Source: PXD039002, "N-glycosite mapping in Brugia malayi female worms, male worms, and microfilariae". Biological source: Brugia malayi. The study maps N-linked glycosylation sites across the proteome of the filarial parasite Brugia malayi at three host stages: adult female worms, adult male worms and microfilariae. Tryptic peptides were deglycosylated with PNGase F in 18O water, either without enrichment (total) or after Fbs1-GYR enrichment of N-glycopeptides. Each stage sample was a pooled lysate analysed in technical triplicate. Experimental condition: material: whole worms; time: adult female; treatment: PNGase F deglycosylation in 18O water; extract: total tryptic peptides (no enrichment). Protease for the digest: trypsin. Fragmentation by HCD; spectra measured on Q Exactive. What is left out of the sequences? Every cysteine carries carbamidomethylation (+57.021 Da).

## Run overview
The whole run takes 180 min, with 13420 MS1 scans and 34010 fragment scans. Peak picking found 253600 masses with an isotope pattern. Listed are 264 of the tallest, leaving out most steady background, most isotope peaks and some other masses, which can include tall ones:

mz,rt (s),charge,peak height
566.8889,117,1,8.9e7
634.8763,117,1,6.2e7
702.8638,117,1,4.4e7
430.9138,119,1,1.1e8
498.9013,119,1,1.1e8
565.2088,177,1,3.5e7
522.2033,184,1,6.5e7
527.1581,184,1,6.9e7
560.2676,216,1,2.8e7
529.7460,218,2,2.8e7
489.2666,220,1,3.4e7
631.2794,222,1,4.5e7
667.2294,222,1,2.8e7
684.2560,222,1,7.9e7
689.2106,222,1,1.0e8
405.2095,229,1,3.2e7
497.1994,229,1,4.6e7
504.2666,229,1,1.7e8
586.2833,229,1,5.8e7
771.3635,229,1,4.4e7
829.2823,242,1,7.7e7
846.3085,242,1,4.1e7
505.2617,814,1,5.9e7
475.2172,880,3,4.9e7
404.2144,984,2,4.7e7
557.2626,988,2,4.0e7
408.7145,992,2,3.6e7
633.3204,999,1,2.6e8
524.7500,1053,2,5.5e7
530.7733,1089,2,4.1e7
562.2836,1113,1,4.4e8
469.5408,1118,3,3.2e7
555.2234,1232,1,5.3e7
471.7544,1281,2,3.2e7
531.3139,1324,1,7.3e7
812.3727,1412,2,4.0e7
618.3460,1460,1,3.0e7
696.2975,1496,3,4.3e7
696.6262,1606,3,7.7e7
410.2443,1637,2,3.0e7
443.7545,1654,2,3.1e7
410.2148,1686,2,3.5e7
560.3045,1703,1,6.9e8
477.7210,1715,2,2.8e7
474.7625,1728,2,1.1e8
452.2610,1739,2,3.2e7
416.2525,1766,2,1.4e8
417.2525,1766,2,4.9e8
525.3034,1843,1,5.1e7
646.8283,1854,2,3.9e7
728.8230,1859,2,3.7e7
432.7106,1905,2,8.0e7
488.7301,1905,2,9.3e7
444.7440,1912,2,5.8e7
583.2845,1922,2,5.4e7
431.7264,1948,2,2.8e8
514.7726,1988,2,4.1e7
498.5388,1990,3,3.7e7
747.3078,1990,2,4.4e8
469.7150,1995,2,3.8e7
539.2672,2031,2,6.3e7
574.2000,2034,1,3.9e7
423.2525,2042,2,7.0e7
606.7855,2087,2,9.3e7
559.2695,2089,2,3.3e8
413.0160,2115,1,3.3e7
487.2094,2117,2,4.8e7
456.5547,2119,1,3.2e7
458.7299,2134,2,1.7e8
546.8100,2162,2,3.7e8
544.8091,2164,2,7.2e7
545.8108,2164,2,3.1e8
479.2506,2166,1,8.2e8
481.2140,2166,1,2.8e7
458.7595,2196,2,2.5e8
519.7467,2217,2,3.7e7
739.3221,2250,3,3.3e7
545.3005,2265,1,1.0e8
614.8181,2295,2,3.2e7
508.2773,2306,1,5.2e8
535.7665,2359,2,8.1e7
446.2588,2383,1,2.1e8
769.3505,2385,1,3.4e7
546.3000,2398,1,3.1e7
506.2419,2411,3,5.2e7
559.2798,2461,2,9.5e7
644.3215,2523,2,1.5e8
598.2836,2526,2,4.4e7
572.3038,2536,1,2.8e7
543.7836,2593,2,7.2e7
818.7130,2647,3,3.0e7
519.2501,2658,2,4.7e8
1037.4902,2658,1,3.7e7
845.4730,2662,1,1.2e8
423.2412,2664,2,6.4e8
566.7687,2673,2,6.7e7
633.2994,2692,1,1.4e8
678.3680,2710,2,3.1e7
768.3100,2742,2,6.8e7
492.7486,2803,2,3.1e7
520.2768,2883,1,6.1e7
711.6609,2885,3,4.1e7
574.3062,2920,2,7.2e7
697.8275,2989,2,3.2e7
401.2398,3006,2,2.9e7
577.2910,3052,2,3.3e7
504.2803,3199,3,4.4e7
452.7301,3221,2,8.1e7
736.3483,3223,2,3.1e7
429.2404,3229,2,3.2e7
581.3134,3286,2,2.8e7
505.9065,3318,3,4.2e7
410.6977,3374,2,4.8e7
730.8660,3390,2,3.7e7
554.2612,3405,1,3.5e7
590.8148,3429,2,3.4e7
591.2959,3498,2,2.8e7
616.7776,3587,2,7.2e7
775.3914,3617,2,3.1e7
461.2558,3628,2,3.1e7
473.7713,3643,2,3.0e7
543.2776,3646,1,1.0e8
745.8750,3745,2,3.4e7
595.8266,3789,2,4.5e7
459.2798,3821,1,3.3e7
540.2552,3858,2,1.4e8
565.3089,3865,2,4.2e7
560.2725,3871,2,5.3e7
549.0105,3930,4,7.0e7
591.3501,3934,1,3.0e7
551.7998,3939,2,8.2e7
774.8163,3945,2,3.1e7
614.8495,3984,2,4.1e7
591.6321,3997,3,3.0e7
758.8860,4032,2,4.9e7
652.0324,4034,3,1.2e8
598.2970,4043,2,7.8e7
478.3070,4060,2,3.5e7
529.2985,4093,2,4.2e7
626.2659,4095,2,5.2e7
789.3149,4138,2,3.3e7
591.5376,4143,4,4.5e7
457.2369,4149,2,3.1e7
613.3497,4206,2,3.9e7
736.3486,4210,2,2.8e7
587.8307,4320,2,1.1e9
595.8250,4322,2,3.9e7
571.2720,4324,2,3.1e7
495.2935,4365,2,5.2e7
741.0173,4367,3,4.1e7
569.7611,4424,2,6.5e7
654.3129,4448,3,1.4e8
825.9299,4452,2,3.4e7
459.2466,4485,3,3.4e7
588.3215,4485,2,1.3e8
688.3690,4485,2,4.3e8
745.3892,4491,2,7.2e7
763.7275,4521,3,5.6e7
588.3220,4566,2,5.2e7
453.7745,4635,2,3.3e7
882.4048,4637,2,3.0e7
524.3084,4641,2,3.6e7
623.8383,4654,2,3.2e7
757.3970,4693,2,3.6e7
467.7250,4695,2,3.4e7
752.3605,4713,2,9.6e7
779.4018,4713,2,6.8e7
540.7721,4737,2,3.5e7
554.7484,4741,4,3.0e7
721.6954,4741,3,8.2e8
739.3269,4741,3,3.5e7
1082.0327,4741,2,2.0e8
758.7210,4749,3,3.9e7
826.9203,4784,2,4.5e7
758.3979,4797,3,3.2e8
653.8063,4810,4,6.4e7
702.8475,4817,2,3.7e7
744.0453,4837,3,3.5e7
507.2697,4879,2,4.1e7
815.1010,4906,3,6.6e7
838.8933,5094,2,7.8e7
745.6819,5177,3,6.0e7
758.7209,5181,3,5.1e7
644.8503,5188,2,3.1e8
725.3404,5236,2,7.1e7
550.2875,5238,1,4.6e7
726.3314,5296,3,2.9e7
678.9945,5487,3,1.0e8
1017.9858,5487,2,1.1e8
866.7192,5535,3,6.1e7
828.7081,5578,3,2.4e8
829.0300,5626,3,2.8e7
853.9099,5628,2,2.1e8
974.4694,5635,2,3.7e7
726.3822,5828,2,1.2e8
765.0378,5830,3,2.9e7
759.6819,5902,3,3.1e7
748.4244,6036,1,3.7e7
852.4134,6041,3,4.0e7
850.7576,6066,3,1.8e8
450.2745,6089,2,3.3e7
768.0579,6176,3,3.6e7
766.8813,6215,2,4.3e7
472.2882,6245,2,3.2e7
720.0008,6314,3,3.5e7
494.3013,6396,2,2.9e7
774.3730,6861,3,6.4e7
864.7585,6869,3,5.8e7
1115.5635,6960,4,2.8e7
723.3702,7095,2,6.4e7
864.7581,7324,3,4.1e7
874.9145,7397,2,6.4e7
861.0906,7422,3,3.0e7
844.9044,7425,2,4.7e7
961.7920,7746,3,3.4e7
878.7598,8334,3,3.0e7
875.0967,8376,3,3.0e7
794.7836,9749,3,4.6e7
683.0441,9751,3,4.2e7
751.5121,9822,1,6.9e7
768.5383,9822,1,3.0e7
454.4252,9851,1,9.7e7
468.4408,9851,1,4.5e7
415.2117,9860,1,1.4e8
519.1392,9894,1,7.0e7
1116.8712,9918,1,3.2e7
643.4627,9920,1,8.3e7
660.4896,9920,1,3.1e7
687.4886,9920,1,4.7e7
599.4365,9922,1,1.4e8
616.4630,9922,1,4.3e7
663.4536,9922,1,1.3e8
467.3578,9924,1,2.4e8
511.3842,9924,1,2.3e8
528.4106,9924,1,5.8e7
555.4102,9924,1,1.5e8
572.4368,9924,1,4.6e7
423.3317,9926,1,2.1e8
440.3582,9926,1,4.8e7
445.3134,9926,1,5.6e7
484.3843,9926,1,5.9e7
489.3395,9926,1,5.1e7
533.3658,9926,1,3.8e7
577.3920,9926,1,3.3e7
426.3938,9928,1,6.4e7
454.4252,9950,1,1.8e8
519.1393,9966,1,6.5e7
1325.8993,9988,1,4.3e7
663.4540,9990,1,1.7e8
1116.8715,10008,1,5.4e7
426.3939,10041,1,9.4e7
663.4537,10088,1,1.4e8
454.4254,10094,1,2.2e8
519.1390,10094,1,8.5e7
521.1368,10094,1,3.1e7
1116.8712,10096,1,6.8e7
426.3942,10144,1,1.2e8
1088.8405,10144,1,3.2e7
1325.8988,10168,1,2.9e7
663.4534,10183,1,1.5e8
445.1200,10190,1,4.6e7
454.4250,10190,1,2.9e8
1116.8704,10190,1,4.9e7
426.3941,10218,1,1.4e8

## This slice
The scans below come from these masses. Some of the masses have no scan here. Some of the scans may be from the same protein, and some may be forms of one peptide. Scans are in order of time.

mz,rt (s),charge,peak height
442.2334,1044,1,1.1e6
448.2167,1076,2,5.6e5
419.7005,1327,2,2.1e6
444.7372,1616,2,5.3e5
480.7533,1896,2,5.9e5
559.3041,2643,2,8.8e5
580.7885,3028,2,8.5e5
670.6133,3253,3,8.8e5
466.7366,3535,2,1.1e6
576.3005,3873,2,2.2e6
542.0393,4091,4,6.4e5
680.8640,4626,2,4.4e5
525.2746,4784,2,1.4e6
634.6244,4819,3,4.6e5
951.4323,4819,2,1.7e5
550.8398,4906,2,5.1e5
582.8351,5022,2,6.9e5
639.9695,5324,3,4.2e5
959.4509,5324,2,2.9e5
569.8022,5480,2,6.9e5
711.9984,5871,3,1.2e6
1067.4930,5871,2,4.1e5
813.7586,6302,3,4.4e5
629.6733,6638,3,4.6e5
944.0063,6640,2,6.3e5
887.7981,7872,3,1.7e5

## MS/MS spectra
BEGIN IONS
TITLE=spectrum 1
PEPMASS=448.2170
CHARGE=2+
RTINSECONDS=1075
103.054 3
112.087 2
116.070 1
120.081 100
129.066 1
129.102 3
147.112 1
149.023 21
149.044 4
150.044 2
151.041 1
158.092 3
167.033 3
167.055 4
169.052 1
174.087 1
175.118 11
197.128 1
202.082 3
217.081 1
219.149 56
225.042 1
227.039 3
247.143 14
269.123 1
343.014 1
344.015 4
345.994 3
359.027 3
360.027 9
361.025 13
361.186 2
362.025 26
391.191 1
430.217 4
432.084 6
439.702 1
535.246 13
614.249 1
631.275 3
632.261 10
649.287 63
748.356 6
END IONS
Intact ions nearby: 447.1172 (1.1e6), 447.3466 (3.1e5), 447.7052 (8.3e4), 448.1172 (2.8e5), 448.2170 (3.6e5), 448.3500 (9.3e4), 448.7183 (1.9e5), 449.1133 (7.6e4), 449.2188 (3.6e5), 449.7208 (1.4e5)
What it could be:
1) FVNSGSER - 99%
Source protein: C-type lectin domain-containing protein (Bm5701, A0A4E9ETD3)
Annotated peaks: imm. R-17 (112.09), imm. F (120.08), y1-17 (158.09), internal NS-28 (174.09), y1 (175.12), internal NS (202.08), internal SE (217.08), a2 (219.15), b2 (247.14), b3 (361.19), y3 (391.19), precursor-17^2 (439.70), y5 (535.25), y6-18 (631.28), y6-17 (632.26), y6 (649.29), y7 (748.36)

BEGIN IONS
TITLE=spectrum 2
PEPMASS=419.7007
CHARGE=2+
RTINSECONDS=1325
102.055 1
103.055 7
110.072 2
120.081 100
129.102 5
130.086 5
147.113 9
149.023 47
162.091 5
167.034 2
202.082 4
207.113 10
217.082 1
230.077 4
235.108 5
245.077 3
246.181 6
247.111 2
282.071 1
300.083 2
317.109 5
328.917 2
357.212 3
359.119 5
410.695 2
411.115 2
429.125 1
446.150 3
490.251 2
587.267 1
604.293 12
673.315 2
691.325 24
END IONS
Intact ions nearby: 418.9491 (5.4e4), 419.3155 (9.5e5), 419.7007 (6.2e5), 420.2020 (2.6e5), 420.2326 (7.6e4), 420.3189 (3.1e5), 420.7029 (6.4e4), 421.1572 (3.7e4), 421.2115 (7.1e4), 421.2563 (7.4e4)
What it could be:
1) FSNDEVK - 99%
Source protein: Malate dehydrogenase (bma-mdh-2, A0A0H5SP26)
Annotated peaks: imm. E (102.06), imm. F (120.08), y1-18 (129.10), y1-17 (130.09), y1 (147.11), internal SN (202.08), a2 (207.11), internal DE-28 (217.08), internal ND (230.08), b2 (235.11), internal DE (245.08), y2 (246.18), internal SND (317.11), y3-18 (357.21), internal NDE (359.12), precursor-18^2 (410.70), internal SNDE (446.15), y4 (490.25), y5-17 (587.27), y5 (604.29), y6-18 (673.32), y6 (691.33)

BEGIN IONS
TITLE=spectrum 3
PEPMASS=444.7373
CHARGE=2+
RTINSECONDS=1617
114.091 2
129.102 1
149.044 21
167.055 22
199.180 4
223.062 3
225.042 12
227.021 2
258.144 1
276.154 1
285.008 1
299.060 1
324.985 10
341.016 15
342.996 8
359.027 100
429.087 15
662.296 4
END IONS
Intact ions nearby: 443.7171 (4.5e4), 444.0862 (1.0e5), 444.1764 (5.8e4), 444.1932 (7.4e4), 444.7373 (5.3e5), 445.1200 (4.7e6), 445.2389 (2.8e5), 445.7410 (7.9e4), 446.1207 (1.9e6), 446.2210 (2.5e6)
What it could be:
1) LIAEADEK - 90%
Source protein: Lipid scramblase CLPTM1L (A0A5S6PR23)
Annotated peaks: y1-18 (129.10), a2 (199.18), y2-18 (258.14), y2 (276.15), y6 (662.30)

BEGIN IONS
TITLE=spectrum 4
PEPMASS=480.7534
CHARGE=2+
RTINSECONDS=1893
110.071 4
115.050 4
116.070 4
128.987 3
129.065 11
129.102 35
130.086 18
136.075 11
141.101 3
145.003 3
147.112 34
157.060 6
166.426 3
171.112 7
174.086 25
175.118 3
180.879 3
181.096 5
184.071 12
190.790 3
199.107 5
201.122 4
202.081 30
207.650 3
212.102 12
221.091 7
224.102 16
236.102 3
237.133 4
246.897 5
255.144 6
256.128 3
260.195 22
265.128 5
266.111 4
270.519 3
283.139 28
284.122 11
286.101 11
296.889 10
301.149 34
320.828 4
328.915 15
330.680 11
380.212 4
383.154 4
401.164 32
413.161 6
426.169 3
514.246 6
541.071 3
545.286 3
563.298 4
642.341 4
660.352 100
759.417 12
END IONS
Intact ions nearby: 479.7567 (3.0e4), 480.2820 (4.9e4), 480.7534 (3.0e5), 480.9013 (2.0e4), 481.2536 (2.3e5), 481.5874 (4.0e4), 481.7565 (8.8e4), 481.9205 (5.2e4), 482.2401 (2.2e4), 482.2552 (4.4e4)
What it could be:
1) NSVPTSDLK - 99%
Source protein: Bm9393, isoform a (Bm9393, A0A0J9XRG8)
Annotated peaks: y1-18 (129.10), y1-17 (130.09), y1 (147.11), internal PT-28 (171.11), a2 (174.09), internal PT-18 (181.10), b2-18 (184.07), internal PT (199.11), b2 (202.08), y2 (260.20), b3-18 (283.14), b3-17 (284.12), b3 (301.15), y6^2 (330.68), y7^2 (380.21), internal PTSD (401.16), internal PTSDL (514.25), y5-18 (545.29), y5 (563.30), y6-18 (642.34), y6 (660.35), y7 (759.42)

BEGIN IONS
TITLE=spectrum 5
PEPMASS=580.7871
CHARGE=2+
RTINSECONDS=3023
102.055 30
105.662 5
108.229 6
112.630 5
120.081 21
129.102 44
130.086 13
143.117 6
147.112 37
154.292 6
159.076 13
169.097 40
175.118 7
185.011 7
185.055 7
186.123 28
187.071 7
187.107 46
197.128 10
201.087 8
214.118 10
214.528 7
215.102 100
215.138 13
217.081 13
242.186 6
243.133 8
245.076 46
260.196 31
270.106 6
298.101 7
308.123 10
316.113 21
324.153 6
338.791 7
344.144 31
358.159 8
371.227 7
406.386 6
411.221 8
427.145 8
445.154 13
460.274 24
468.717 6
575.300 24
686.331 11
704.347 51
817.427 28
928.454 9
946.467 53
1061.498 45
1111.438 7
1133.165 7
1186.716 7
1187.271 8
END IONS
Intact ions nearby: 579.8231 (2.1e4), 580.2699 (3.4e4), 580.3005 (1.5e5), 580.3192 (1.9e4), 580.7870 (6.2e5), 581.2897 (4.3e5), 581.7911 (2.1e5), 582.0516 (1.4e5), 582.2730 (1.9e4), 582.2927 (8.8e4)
What it could be:
1) VDEIEDAELK - 99%
Source protein: Bm9393, isoform a (Bm9393, A0A0J9XRG8)
Annotated peaks: imm. E (102.06), y1-18 (129.10), y1-17 (130.09), y1 (147.11), internal DA-28 (159.08), internal DA (187.07), a2 (187.11), internal AE (201.09), b2 (215.10), internal EI-28 (215.14), internal DE-28 (217.08), y2-18 (242.19), internal EI (243.13), internal DE (245.08), y2 (260.20), internal EDA-18 (298.10), internal EDA (316.11), b3 (344.14), internal DEI (358.16), y3-18 (371.23), internal EDAE (445.15), y4 (460.27), y5 (575.30), y6-18 (686.33), y6 (704.35), y7 (817.43), y8-18 (928.45), y8 (946.47), y9 (1061.50)

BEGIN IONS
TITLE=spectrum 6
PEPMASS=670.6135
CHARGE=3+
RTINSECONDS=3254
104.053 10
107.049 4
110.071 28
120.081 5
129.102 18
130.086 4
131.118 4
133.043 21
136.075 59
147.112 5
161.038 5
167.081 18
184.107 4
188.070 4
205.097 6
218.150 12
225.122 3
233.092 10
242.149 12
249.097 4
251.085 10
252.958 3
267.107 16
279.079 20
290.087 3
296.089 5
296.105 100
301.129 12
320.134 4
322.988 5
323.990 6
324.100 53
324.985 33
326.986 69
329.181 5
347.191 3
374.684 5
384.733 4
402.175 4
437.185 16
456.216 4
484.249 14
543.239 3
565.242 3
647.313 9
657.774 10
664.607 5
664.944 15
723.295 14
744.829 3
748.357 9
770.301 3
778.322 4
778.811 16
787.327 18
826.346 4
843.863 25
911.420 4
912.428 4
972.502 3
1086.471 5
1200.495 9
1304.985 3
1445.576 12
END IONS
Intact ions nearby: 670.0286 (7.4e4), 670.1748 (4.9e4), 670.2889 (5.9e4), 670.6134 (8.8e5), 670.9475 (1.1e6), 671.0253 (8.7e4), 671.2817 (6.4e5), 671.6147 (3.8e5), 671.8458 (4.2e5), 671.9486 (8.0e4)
What it could be:
1) CYIQMN[+0.9840]DGNYTYHEAK via the M+2 peak - 55%
2) CYIQMNDGN[+0.9840]YTYHEAK via the M+2 peak - 30%
Source protein: C-type lectin domain-containing protein (Bm5701, A0A4E9ETD3)
Annotated peaks (best match): imm. M (104.05), imm. H (110.07), y1-18 (129.10), y1-17 (130.09), a1 (133.04), imm. Y (136.08), y1 (147.11), y2 (218.15), internal IQ (242.15), internal HE-18 (249.10), internal HE (267.11), a2 (296.11), internal YH (301.13), b2 (324.10), y3-18 (329.18), y3 (347.19), y6^2 (374.68), internal TYH (402.18), b3 (437.19), y7^2 (456.22), y4 (484.25), b4 (565.24), y5 (647.31), y6 (748.36), y7 (911.42), y7+i (912.43)

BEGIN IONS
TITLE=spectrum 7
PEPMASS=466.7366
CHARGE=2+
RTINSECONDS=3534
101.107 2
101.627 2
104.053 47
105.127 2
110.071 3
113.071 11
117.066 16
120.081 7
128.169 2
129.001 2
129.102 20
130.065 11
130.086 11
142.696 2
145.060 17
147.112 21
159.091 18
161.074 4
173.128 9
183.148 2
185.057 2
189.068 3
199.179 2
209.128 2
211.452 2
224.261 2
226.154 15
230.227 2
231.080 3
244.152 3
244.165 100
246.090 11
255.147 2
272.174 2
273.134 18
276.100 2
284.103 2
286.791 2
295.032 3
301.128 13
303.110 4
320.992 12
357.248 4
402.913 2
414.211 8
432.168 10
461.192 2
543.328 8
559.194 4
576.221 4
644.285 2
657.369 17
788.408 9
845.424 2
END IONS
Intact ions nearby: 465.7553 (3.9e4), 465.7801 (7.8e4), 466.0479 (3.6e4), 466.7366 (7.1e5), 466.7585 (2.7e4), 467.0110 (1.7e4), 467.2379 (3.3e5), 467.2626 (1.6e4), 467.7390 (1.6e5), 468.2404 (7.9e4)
What it could be:
1) SGMNWIPK - 99%
Source protein: C-type lectin domain-containing protein (Bm5701, A0A4E9ETD3)
Annotated peaks: imm. K (101.11), imm. M (104.05), a2 (117.07), y1-18 (129.10), y1-17 (130.09), b2 (145.06), y1 (147.11), imm. W (159.09), internal GM-28 (161.07), internal GM (189.07), y2-18 (226.15), y2 (244.17), internal MN (246.09), internal NW-28 (273.13), b3 (276.10), internal NW (301.13), internal GMN (303.11), y3 (357.25), internal NWI (414.21), internal MNW (432.17), y4 (543.33), b5-17 (559.19), b5 (576.22), y5 (657.37), y6 (788.41), y7 (845.42)

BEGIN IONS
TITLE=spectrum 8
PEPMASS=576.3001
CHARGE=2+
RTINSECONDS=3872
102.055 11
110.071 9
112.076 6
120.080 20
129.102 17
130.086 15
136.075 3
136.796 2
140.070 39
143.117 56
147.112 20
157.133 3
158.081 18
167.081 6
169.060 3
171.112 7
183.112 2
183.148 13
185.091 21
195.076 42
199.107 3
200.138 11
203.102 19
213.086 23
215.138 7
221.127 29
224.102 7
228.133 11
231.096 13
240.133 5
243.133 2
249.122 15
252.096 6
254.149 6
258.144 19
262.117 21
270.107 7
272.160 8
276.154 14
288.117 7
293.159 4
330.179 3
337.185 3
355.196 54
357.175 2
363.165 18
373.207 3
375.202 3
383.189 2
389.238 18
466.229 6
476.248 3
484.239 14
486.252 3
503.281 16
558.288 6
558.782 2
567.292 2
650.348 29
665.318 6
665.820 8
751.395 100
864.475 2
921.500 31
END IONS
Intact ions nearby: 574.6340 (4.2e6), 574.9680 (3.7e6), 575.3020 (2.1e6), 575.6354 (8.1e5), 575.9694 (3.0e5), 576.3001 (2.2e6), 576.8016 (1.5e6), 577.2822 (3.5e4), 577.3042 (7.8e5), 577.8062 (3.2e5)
What it could be:
1) ETGITFNLEK - 99%
Source protein: Bm6219, isoform e (Bm6219, A0A1I9G7T8)
Annotated peaks: a1 (102.06), imm. F (120.08), y1-18 (129.10), y1-17 (130.09), internal GI-28 (143.12), y1 (147.11), internal GI (171.11), internal NL-28 (200.14), a2 (203.10), b2-18 (213.09), internal IT (215.14), internal TF-28 (221.13), internal NL (228.13), b2 (231.10), internal LE (243.13), internal TF (249.12), internal TGI-18 (254.15), y2-18 (258.14), internal FN (262.12), b3-18 (270.11), internal TGI (272.16), y2 (276.15), b3 (288.12), internal NLE (357.18), internal TFN (363.17), internal TGIT (373.21), internal FNL (375.20), b4-18 (383.19), y3 (389.24), internal ITFN (476.25), b5-18 (484.24), y4-17 (486.25), y4 (503.28), precursor-18^2 (567.29), y5 (650.35), y6 (751.40), y7 (864.48), y8 (921.50)

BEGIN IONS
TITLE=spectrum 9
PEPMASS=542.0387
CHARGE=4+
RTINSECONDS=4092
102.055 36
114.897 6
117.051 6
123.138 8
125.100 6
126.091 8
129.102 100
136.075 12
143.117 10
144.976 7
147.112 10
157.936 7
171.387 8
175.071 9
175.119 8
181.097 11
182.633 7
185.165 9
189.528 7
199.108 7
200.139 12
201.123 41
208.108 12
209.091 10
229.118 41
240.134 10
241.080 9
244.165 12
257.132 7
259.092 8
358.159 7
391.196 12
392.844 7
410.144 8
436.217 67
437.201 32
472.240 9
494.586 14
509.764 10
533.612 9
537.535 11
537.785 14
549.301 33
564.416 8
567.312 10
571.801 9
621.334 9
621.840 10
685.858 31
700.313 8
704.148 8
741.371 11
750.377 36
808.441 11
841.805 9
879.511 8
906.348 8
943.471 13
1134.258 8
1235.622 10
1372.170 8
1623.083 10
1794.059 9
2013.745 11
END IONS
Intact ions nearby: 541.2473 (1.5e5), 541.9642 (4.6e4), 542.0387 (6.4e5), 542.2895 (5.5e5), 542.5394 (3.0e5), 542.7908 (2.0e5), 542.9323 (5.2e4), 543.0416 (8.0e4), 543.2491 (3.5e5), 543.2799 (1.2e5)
What it could be:
1) QPLDIVEEVAKPESEEKPK - 90%
Source protein: Bm6219, isoform e (Bm6219, A0A1I9G7T8)
Annotated peaks: imm. E (102.06), y1-18 (129.10), y1 (147.11), b2-18 (208.11), b2-17 (209.09), y2 (244.17), internal VEE (358.16), b4-18 (436.22), b4-17 (437.20), y8^2 (472.24), y14^3 (533.61), precursor-18^4 (537.54), precursor-17^4 (537.79), b5-18 (549.30), b5 (567.31), y10^2 (571.80), y11^2 (621.33), y11^2+i (621.84), y12^2 (685.86), internal PESEEK (700.31), y13-18^2 (741.37), y13^2 (750.38), y8 (943.47)

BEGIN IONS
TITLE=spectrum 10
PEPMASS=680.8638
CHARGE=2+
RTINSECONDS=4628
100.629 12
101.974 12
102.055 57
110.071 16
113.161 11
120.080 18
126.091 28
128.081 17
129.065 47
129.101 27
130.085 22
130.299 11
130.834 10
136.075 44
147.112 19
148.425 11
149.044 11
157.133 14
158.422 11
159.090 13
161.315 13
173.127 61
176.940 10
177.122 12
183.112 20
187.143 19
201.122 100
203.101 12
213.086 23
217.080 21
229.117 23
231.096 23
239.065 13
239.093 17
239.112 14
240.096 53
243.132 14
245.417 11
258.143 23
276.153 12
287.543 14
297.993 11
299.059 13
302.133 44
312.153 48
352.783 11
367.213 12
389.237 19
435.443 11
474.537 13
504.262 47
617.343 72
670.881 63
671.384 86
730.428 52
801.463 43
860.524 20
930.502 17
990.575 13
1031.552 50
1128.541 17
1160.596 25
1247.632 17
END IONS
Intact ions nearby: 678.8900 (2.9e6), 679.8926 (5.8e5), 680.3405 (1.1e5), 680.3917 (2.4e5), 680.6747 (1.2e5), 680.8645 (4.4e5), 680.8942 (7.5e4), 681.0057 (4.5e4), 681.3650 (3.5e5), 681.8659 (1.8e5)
What it could be:
1) LSETEAIIDLEK - 99%
Source protein: Bm6219, isoform e (Bm6219, A0A1I9G7T8)
Annotated peaks: imm. E (102.06), y1-18 (129.10), y1-17 (130.09), y1 (147.11), a2 (173.13), b2-18 (183.11), b2 (201.12), y2-18 (258.14), y2 (276.15), internal TEA (302.13), b3-18 (312.15), y3 (389.24), y4 (504.26), y5 (617.34), y6 (730.43), y7 (801.46), y8 (930.50), y9 (1031.55), y10 (1160.60), y11 (1247.63)

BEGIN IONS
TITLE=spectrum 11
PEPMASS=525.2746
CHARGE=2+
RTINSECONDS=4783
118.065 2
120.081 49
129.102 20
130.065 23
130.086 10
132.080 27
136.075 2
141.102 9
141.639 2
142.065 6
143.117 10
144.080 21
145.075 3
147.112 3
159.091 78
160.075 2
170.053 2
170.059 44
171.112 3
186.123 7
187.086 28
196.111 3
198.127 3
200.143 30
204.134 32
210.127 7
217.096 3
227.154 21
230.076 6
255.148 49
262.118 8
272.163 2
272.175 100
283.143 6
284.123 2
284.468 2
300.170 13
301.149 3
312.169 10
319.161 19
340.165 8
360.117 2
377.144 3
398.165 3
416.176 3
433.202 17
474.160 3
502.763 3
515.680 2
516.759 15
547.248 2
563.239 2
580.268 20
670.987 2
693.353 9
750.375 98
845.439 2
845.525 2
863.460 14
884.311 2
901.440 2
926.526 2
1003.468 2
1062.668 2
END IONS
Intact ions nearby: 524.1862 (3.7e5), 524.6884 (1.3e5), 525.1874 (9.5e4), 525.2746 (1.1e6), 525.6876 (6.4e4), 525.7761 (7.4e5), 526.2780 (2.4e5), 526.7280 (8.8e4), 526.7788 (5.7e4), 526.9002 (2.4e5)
What it could be:
1) WIGLFNDGK - 99%
Source protein: C-type lectin domain-containing protein (Bm5701, A0A4E9ETD3)
Annotated peaks: imm. F (120.08), y1-18 (129.10), y1-17 (130.09), internal IG-28 (143.12), y1 (147.11), imm. W (159.09), internal IG (171.11), y2-18 (186.12), y2 (204.13), internal ND (230.08), internal FN (262.12), a2 (272.18), b2 (300.17), y3-18 (301.15), y3 (319.16), internal FND (377.14), y4-17 (416.18), y4 (433.20), precursor-17^2 (516.76), y5-17 (563.24), y5 (580.27), y6 (693.35), y7 (750.38), y8 (863.46)

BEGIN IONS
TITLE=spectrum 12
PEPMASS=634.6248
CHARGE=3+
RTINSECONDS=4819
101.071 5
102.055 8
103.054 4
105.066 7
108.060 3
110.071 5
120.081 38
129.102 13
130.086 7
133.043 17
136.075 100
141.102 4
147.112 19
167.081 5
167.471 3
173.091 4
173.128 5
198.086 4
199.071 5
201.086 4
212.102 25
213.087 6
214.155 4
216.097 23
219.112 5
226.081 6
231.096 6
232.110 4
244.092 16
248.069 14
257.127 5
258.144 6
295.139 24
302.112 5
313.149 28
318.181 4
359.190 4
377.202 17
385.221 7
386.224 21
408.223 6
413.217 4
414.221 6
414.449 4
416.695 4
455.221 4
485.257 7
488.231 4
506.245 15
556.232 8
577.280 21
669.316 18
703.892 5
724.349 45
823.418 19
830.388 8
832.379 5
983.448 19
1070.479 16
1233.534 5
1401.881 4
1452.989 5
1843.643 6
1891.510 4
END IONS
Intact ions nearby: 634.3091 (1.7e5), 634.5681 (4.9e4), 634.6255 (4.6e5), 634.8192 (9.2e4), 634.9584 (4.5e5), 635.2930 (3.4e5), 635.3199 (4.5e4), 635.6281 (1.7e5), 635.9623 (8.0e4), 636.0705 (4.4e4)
What it could be:
1) NEPNTIYSCVFAETEK - 99%
Source protein: C-type lectin domain-containing protein (Bm5701, A0A4E9ETD3)
Annotated peaks: imm. E (102.06), imm. F (120.08), y1-18 (129.10), y1-17 (130.09), imm. C(cam) (133.04), imm. Y (136.08), y1 (147.11), internal AE-28 (173.09), internal AE (201.09), internal PN (212.10), internal ET-18 (213.09), a2 (216.10), internal FA (219.11), b2-18 (226.08), internal ET (231.10), b2 (244.09), internal SC (248.07), y2-18 (258.14), a3 (313.15), internal VFA (318.18), y3-18 (359.19), y3 (377.20), y4-18 (488.23), y4 (506.25), b5 (556.23), y5 (577.28), b6 (669.32), y6 (724.35), y7 (823.42), b7 (832.38), y8 (983.45), y9 (1070.48), y10 (1233.53)

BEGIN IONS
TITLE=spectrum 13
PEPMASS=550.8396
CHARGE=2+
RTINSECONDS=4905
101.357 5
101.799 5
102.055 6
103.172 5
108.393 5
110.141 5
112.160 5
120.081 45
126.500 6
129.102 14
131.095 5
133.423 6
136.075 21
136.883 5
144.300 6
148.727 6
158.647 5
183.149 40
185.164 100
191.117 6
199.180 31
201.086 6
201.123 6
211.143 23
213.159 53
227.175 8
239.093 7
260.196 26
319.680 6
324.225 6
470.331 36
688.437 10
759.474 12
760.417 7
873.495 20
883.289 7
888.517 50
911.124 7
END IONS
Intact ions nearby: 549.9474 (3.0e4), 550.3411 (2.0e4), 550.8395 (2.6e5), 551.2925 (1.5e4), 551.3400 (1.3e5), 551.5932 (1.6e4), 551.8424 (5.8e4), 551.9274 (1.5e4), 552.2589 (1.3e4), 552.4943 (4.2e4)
What it could be:
1) IVEAFAPILK - 90%
Source protein: Bm6219, isoform e (Bm6219, A0A1I9G7T8)
Annotated peaks: imm. E (102.06), imm. F (120.08), y1-18 (129.10), internal PI-28 (183.15), a2 (185.16), internal IL-28 (199.18), internal EA (201.09), internal PI (211.14), b2 (213.16), internal IL (227.18), y2 (260.20), internal PIL (324.23), y4 (470.33), y6 (688.44), y7 (759.47), y8 (888.52)

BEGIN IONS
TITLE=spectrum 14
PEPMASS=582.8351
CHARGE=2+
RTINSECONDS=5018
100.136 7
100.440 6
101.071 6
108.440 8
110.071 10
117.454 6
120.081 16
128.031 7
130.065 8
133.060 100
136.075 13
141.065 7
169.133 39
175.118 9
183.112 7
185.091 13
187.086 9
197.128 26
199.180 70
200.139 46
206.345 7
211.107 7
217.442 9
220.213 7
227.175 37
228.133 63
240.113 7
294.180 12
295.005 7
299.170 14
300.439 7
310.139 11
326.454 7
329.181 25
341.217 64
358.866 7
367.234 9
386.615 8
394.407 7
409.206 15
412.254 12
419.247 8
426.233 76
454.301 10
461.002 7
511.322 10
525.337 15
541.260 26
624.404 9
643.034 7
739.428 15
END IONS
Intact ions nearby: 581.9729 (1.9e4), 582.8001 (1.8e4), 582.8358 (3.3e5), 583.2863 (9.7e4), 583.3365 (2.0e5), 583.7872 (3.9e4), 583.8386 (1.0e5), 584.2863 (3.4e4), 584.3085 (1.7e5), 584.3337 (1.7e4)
What it could be:
1) IINIAVDPPVN - 99%
Source protein: C-type lectin domain-containing protein (Bm5701, A0A4E9ETD3)
Annotated peaks: y1 (133.06), internal PV-28 (169.13), internal PV (197.13), a2 (199.18), internal IN-28 (200.14), b2 (227.18), internal IN (228.13), internal PPV (294.18), internal NIA (299.17), internal DPP (310.14), y3 (329.18), b3 (341.22), y4-17 (409.21), internal INIA (412.25), y4 (426.23), b4 (454.30), b5 (525.34), y5 (541.26), b6 (624.40), b7 (739.43)

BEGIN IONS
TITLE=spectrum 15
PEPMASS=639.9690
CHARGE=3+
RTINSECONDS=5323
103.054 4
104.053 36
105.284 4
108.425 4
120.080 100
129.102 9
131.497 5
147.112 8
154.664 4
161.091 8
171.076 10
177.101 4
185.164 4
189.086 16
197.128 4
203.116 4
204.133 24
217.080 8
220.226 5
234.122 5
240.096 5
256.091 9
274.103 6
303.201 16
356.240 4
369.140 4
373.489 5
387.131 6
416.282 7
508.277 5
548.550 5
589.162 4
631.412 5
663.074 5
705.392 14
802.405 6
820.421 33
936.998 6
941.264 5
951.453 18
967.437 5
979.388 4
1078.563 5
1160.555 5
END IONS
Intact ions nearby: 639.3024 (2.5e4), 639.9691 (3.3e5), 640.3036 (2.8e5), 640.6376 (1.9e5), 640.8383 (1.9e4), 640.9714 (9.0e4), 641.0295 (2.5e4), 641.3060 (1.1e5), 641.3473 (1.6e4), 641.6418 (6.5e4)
What it could be:
1) TSSELTSNFMDGTMIVGK - 90%
Source protein: C-type lectin domain-containing protein (Bm5701, A0A4E9ETD3)
Annotated peaks: imm. M (104.05), imm. F (120.08), y1-18 (129.10), y1 (147.11), a2 (161.09), b2-18 (171.08), b2 (189.09), y2 (204.13), internal SE (217.08), internal DGT-18 (256.09), internal DGT (274.10), y3 (303.20), y4 (416.28), y7 (705.39), y8-18 (802.41), y8 (820.42), y9 (951.45), b9 (967.44)

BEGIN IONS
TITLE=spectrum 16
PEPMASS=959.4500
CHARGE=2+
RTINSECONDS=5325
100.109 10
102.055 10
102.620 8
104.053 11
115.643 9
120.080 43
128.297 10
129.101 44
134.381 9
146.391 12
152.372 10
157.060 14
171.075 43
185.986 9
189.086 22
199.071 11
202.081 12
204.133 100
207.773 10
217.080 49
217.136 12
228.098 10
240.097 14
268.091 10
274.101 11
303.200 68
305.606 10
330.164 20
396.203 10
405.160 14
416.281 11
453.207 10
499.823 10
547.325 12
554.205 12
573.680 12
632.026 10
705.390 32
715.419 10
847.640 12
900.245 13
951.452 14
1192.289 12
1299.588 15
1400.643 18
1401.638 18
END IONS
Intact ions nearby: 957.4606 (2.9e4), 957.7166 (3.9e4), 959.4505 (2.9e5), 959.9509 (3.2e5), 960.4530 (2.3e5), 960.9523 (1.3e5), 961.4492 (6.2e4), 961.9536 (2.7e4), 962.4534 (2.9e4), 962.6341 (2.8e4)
Same neutral mass as scan 15, at another charge and at about the same time. Shared peaks include that scan's b2, y2, y3, y4, y7 and y9.
What it could be:
1) TSSELTSNFMDGTMIVGK - 99%
Source protein: C-type lectin domain-containing protein (Bm5701, A0A4E9ETD3)
Annotated peaks: imm. E (102.06), imm. M (104.05), imm. F (120.08), y1-18 (129.10), b2-18 (171.08), b2 (189.09), internal SE-18 (199.07), internal SN (202.08), y2 (204.13), internal SE (217.08), internal DGT (274.10), y3 (303.20), internal SEL (330.16), b4 (405.16), y4 (416.28), y5 (547.33), y7 (705.39), y9 (951.45), y12 (1299.59), y13 (1400.64), y13+i (1401.64)

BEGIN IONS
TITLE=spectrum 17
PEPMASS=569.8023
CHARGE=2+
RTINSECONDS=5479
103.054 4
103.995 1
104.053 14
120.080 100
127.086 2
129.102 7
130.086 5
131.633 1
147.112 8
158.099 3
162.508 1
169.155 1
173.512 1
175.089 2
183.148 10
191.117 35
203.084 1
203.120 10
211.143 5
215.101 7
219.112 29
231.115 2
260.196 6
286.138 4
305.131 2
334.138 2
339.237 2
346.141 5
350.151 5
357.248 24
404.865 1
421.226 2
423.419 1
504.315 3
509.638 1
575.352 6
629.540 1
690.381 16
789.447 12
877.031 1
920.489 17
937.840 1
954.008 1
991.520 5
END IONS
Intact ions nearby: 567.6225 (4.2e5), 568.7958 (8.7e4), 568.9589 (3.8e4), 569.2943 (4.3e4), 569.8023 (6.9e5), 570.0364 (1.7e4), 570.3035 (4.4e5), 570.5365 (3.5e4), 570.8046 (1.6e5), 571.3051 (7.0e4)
What it could be:
1) FAMVDAFPLK - 99%
Source protein: Bm9393, isoform a (Bm9393, A0A0J9XRG8)
Annotated peaks: imm. M (104.05), imm. F (120.08), y1-18 (129.10), y1-17 (130.09), y1 (147.11), internal AM-28 (175.09), internal PL-28 (183.15), a2 (191.12), internal AM (203.08), internal MV-28 (203.12), internal PL (211.14), internal VD (215.10), b2 (219.11), internal MV (231.12), y2 (260.20), internal VDA (286.14), internal DAF (334.14), y3-18 (339.24), internal MVD (346.14), b3 (350.15), y3 (357.25), y4 (504.32), y5 (575.35), y6 (690.38), y7 (789.45), y8 (920.49), y9 (991.52)

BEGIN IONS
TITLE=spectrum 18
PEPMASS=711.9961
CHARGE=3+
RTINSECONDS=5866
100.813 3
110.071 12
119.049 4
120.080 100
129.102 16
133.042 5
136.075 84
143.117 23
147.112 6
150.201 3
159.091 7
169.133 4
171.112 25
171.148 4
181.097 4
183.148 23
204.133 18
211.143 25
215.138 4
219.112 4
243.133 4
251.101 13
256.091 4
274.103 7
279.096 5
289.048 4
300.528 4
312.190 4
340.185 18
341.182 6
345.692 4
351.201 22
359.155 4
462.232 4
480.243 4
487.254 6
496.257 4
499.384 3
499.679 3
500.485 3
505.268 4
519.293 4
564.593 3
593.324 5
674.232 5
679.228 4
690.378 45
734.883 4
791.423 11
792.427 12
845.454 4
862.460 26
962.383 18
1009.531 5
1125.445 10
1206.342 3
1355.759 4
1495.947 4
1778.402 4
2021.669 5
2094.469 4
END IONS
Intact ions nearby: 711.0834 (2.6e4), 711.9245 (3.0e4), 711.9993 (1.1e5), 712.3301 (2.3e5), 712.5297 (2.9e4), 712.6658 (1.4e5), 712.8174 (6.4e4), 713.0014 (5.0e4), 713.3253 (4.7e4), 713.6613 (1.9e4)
What it could be:
1) VASDACSGVDYFATPLEFGK - 99%
Source protein: Malate dehydrogenase (bma-mdh-2, A0A0H5SP26)
Annotated peaks: imm. F (120.08), y1-18 (129.10), imm. C(cam) (133.04), imm. Y (136.08), a2 (143.12), y1 (147.11), b2 (171.11), internal PL-28 (183.15), y2 (204.13), internal PL (211.14), internal LE-28 (215.14), internal FA (219.11), internal LE (243.13), internal DY-28 (251.10), internal ASD-18 (256.09), internal ASD (274.10), internal DY (279.10), internal TPL (312.19), internal PLE (340.19), y6^2 (345.69), y3 (351.20), internal SGVD (359.16), y4-18 (462.23), y4 (480.24), internal PLEF (487.25), y9^2 (505.27), y5 (593.32), y6 (690.38), y7 (791.42), y8 (862.46), b10 (962.38), y9 (1009.53), b11 (1125.45)

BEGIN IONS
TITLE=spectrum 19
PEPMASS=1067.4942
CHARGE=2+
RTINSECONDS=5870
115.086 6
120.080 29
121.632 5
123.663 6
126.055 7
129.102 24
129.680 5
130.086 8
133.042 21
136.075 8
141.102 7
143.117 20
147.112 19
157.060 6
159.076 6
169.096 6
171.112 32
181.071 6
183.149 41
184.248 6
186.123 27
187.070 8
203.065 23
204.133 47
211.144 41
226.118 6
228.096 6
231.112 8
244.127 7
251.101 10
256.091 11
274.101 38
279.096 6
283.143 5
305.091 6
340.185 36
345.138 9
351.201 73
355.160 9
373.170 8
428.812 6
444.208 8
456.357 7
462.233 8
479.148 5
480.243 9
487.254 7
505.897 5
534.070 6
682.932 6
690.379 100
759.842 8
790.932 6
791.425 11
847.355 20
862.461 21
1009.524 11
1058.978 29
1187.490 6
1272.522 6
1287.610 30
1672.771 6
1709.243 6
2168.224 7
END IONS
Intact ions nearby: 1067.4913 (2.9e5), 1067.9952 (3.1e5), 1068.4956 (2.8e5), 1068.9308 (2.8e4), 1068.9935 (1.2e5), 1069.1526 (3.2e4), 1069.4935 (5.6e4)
Same neutral mass as scan 18, in a different charge state and at about the same time. Recurring here: scan 18's y1, y2, y3, y4, y6, y7, y8 and y9.
What it could be:
1) VASDACSGVDYFATPLEFGK - 99%
Source protein: Malate dehydrogenase (bma-mdh-2, A0A0H5SP26)
Annotated peaks: imm. F (120.08), y1-18 (129.10), y1-17 (130.09), imm. C(cam) (133.04), imm. Y (136.08), a2 (143.12), y1 (147.11), internal AS (159.08), b2 (171.11), internal PL-28 (183.15), y2-18 (186.12), internal DA (187.07), internal SD (203.07), y2 (204.13), internal PL (211.14), internal SGV-18 (226.12), internal SGV (244.13), internal DY-28 (251.10), internal ASD-18 (256.09), internal ASD (274.10), internal DY (279.10), internal CSG (305.09), internal PLE (340.19), internal ASDA (345.14), y3 (351.20), b4-18 (355.16), b4 (373.17), b5 (444.21), y4-18 (462.23), y4 (480.24), internal PLEF (487.25), y6 (690.38), y7 (791.43), b9 (847.36), y8 (862.46), y9 (1009.52), precursor-17^2 (1058.98), b12 (1272.52), y11 (1287.61), y15-18 (1672.77)

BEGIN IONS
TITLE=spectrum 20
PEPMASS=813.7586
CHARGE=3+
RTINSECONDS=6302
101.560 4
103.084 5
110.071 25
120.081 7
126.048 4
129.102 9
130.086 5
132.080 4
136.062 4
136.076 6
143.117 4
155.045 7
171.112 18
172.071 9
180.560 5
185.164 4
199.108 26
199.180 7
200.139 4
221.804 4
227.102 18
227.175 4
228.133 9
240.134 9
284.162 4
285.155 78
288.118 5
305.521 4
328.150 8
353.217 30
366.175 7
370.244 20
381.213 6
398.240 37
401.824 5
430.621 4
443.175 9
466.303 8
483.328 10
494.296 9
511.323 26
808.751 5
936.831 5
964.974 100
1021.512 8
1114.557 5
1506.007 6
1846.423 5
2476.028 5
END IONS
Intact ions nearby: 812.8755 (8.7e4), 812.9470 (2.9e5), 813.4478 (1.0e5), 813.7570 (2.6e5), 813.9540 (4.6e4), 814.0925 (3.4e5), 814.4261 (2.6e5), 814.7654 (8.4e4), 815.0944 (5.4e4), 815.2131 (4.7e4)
What it could be:
1) IGNLLPETDATSLVEHLDSTVSK - 60%
2) none of these - 40%
Source protein: Bm9393, isoform a (Bm9393, A0A0J9XRG8), if the peptide is right
Annotated peaks: imm. H (110.07), y1-18 (129.10), y1-17 (130.09), a2 (143.12), b2 (171.11), internal GN (172.07), internal PE-28 (199.11), internal LL-28 (199.18), internal NL-28 (200.14), internal PE (227.10), internal LL (227.18), internal NL (228.13), b3 (285.16), internal TDA (288.12), internal PET (328.15), internal VEH (366.18), a4 (370.24), b4-17 (381.21), b4 (398.24), internal PETD (443.18), a5 (483.33), b5-17 (494.30), b5 (511.32), y18^2 (964.97), y19^2 (1021.51)

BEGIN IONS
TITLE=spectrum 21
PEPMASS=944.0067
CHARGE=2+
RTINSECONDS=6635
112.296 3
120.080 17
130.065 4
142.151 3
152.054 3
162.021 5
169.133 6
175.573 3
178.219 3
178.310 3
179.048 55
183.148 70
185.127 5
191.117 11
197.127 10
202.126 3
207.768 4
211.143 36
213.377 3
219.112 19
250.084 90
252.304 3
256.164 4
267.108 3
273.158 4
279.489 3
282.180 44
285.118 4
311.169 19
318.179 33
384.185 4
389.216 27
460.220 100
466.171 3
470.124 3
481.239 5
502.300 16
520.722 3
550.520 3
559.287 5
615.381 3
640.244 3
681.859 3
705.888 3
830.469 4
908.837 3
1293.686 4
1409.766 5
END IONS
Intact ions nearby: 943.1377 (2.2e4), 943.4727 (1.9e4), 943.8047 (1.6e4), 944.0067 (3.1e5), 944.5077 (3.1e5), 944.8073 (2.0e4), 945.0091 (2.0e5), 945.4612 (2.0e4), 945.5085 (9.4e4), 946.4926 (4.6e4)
What it could be:
1) AFVAIITNPVNSTVPIAC - 99%
Source protein: Malate dehydrogenase (bma-mdh-2, A0A0H5SP26)
Annotated peaks: imm. F (120.08), internal PV-28 (169.13), y1 (179.05), internal PI-28 (183.15), internal AI (185.13), a2 (191.12), internal PV (197.13), internal PI (211.14), b2 (219.11), y2 (250.08), internal PIA (282.18), internal NPV (311.17), b3 (318.18), b4 (389.22), y4 (460.22), b5 (502.30), y5 (559.29), b6 (615.38), b8 (830.47), b14-18 (1409.77)

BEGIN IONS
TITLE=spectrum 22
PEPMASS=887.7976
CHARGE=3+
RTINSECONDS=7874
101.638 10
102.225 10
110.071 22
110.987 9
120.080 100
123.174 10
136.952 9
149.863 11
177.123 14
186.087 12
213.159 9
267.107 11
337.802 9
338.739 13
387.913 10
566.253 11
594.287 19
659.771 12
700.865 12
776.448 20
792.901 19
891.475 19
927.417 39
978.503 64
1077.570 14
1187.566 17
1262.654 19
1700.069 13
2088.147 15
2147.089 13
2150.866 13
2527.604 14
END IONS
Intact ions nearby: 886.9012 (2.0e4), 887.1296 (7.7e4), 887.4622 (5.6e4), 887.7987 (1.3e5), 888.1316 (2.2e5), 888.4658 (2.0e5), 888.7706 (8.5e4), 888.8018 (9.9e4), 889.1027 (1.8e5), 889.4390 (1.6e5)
What it could be:
1) GLEHEFVDIFLVNAVSDSTQALVR via the M+2 peak - 60%
2) none of these - 40%
Source protein: Bm6219, isoform e (Bm6219, A0A1I9G7T8), if the peptide is right
Annotated peaks: imm. H (110.07), imm. F (120.08), b5 (566.25), b10^2 (594.29), b14^2 (792.90), b8 (927.42), b10 (1187.57)

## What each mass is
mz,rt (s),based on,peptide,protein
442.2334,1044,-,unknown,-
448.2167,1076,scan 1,FVNSGSER,C-type lectin domain-containing protein (A0A4E9ETD3)
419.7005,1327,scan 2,FSNDEVK,bma-mdh-2
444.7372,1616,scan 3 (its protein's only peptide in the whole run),LIAEADEK,Lipid scramblase CLPTM1L (A0A5S6PR23) (rests on one peptide)
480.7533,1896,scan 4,NSVPTSDLK,"Bm9393, isoform a (A0A0J9XRG8)"
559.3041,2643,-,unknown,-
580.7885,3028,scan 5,VDEIEDAELK,"Bm9393, isoform a (A0A0J9XRG8)"
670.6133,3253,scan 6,CYIQMN[+0.9840]DGNYTYHEAK via the M+2 peak (uncertain),C-type lectin domain-containing protein (A0A4E9ETD3)
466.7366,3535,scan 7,SGMNWIPK,C-type lectin domain-containing protein (A0A4E9ETD3)
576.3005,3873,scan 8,ETGITFNLEK,"Bm6219, isoform e (A0A1I9G7T8)"
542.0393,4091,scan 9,QPLDIVEEVAKPESEEKPK,"Bm6219, isoform e (A0A1I9G7T8)"
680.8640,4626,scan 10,LSETEAIIDLEK,"Bm6219, isoform e (A0A1I9G7T8)"
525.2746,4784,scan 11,WIGLFNDGK,C-type lectin domain-containing protein (A0A4E9ETD3)
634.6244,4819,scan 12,NEPNTIYSCVFAETEK,C-type lectin domain-containing protein (A0A4E9ETD3)
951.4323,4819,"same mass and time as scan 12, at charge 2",NEPNTIYSCVFAETEK,C-type lectin domain-containing protein (A0A4E9ETD3)
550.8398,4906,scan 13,IVEAFAPILK,"Bm6219, isoform e (A0A1I9G7T8)"
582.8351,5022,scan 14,IINIAVDPPVN,C-type lectin domain-containing protein (A0A4E9ETD3)
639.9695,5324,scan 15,TSSELTSNFMDGTMIVGK,C-type lectin domain-containing protein (A0A4E9ETD3)
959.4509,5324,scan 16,TSSELTSNFMDGTMIVGK,C-type lectin domain-containing protein (A0A4E9ETD3)
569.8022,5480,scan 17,FAMVDAFPLK,"Bm9393, isoform a (A0A0J9XRG8)"
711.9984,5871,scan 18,VASDACSGVDYFATPLEFGK,bma-mdh-2
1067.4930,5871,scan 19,VASDACSGVDYFATPLEFGK,bma-mdh-2
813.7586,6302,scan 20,IGNLLPETDATSLVEHLDSTVSK (uncertain),"Bm9393, isoform a (A0A0J9XRG8), if the peptide is right"
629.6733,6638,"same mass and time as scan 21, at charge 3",AFVAIITNPVNSTVPIAC,bma-mdh-2
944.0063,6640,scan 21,AFVAIITNPVNSTVPIAC,bma-mdh-2
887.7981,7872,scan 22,GLEHEFVDIFLVNAVSDSTQALVR via the M+2 peak (uncertain),"Bm6219, isoform e (A0A1I9G7T8), if the peptide is right"

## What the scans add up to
- Scans 1, 6, 7, 11, 12, 14, 15 and 16: 7 peptides of C-type lectin domain-containing protein (Bm5701, A0A4E9ETD3). These scans cover residues 24-31, 64-74, 149-156, 186-203, 559-574, 607-615 and 633-648 of its 674 residues.
- Scans 2, 18, 19 and 21: 3 peptides of Malate dehydrogenase (bma-mdh-2, A0A0H5SP26). These scans cover residues 177-194, 260-266 and 319-338 of its 378 residues.
- Scans 4, 5 and 17: 3 peptides of Bm9393, isoform a (Bm9393, A0A0J9XRG8). These scans cover residues 43-51, 217-226 and 450-459 of its 660 residues. Scan 20 may belong here too.
- Scans 8, 9, 10 and 13: 4 peptides of Bm6219, isoform e (Bm6219, A0A1I9G7T8). These scans cover residues 929-938, 6916-6925, 7025-7043 and 10035-10046 of its 14223 residues. Scan 22 may belong here too.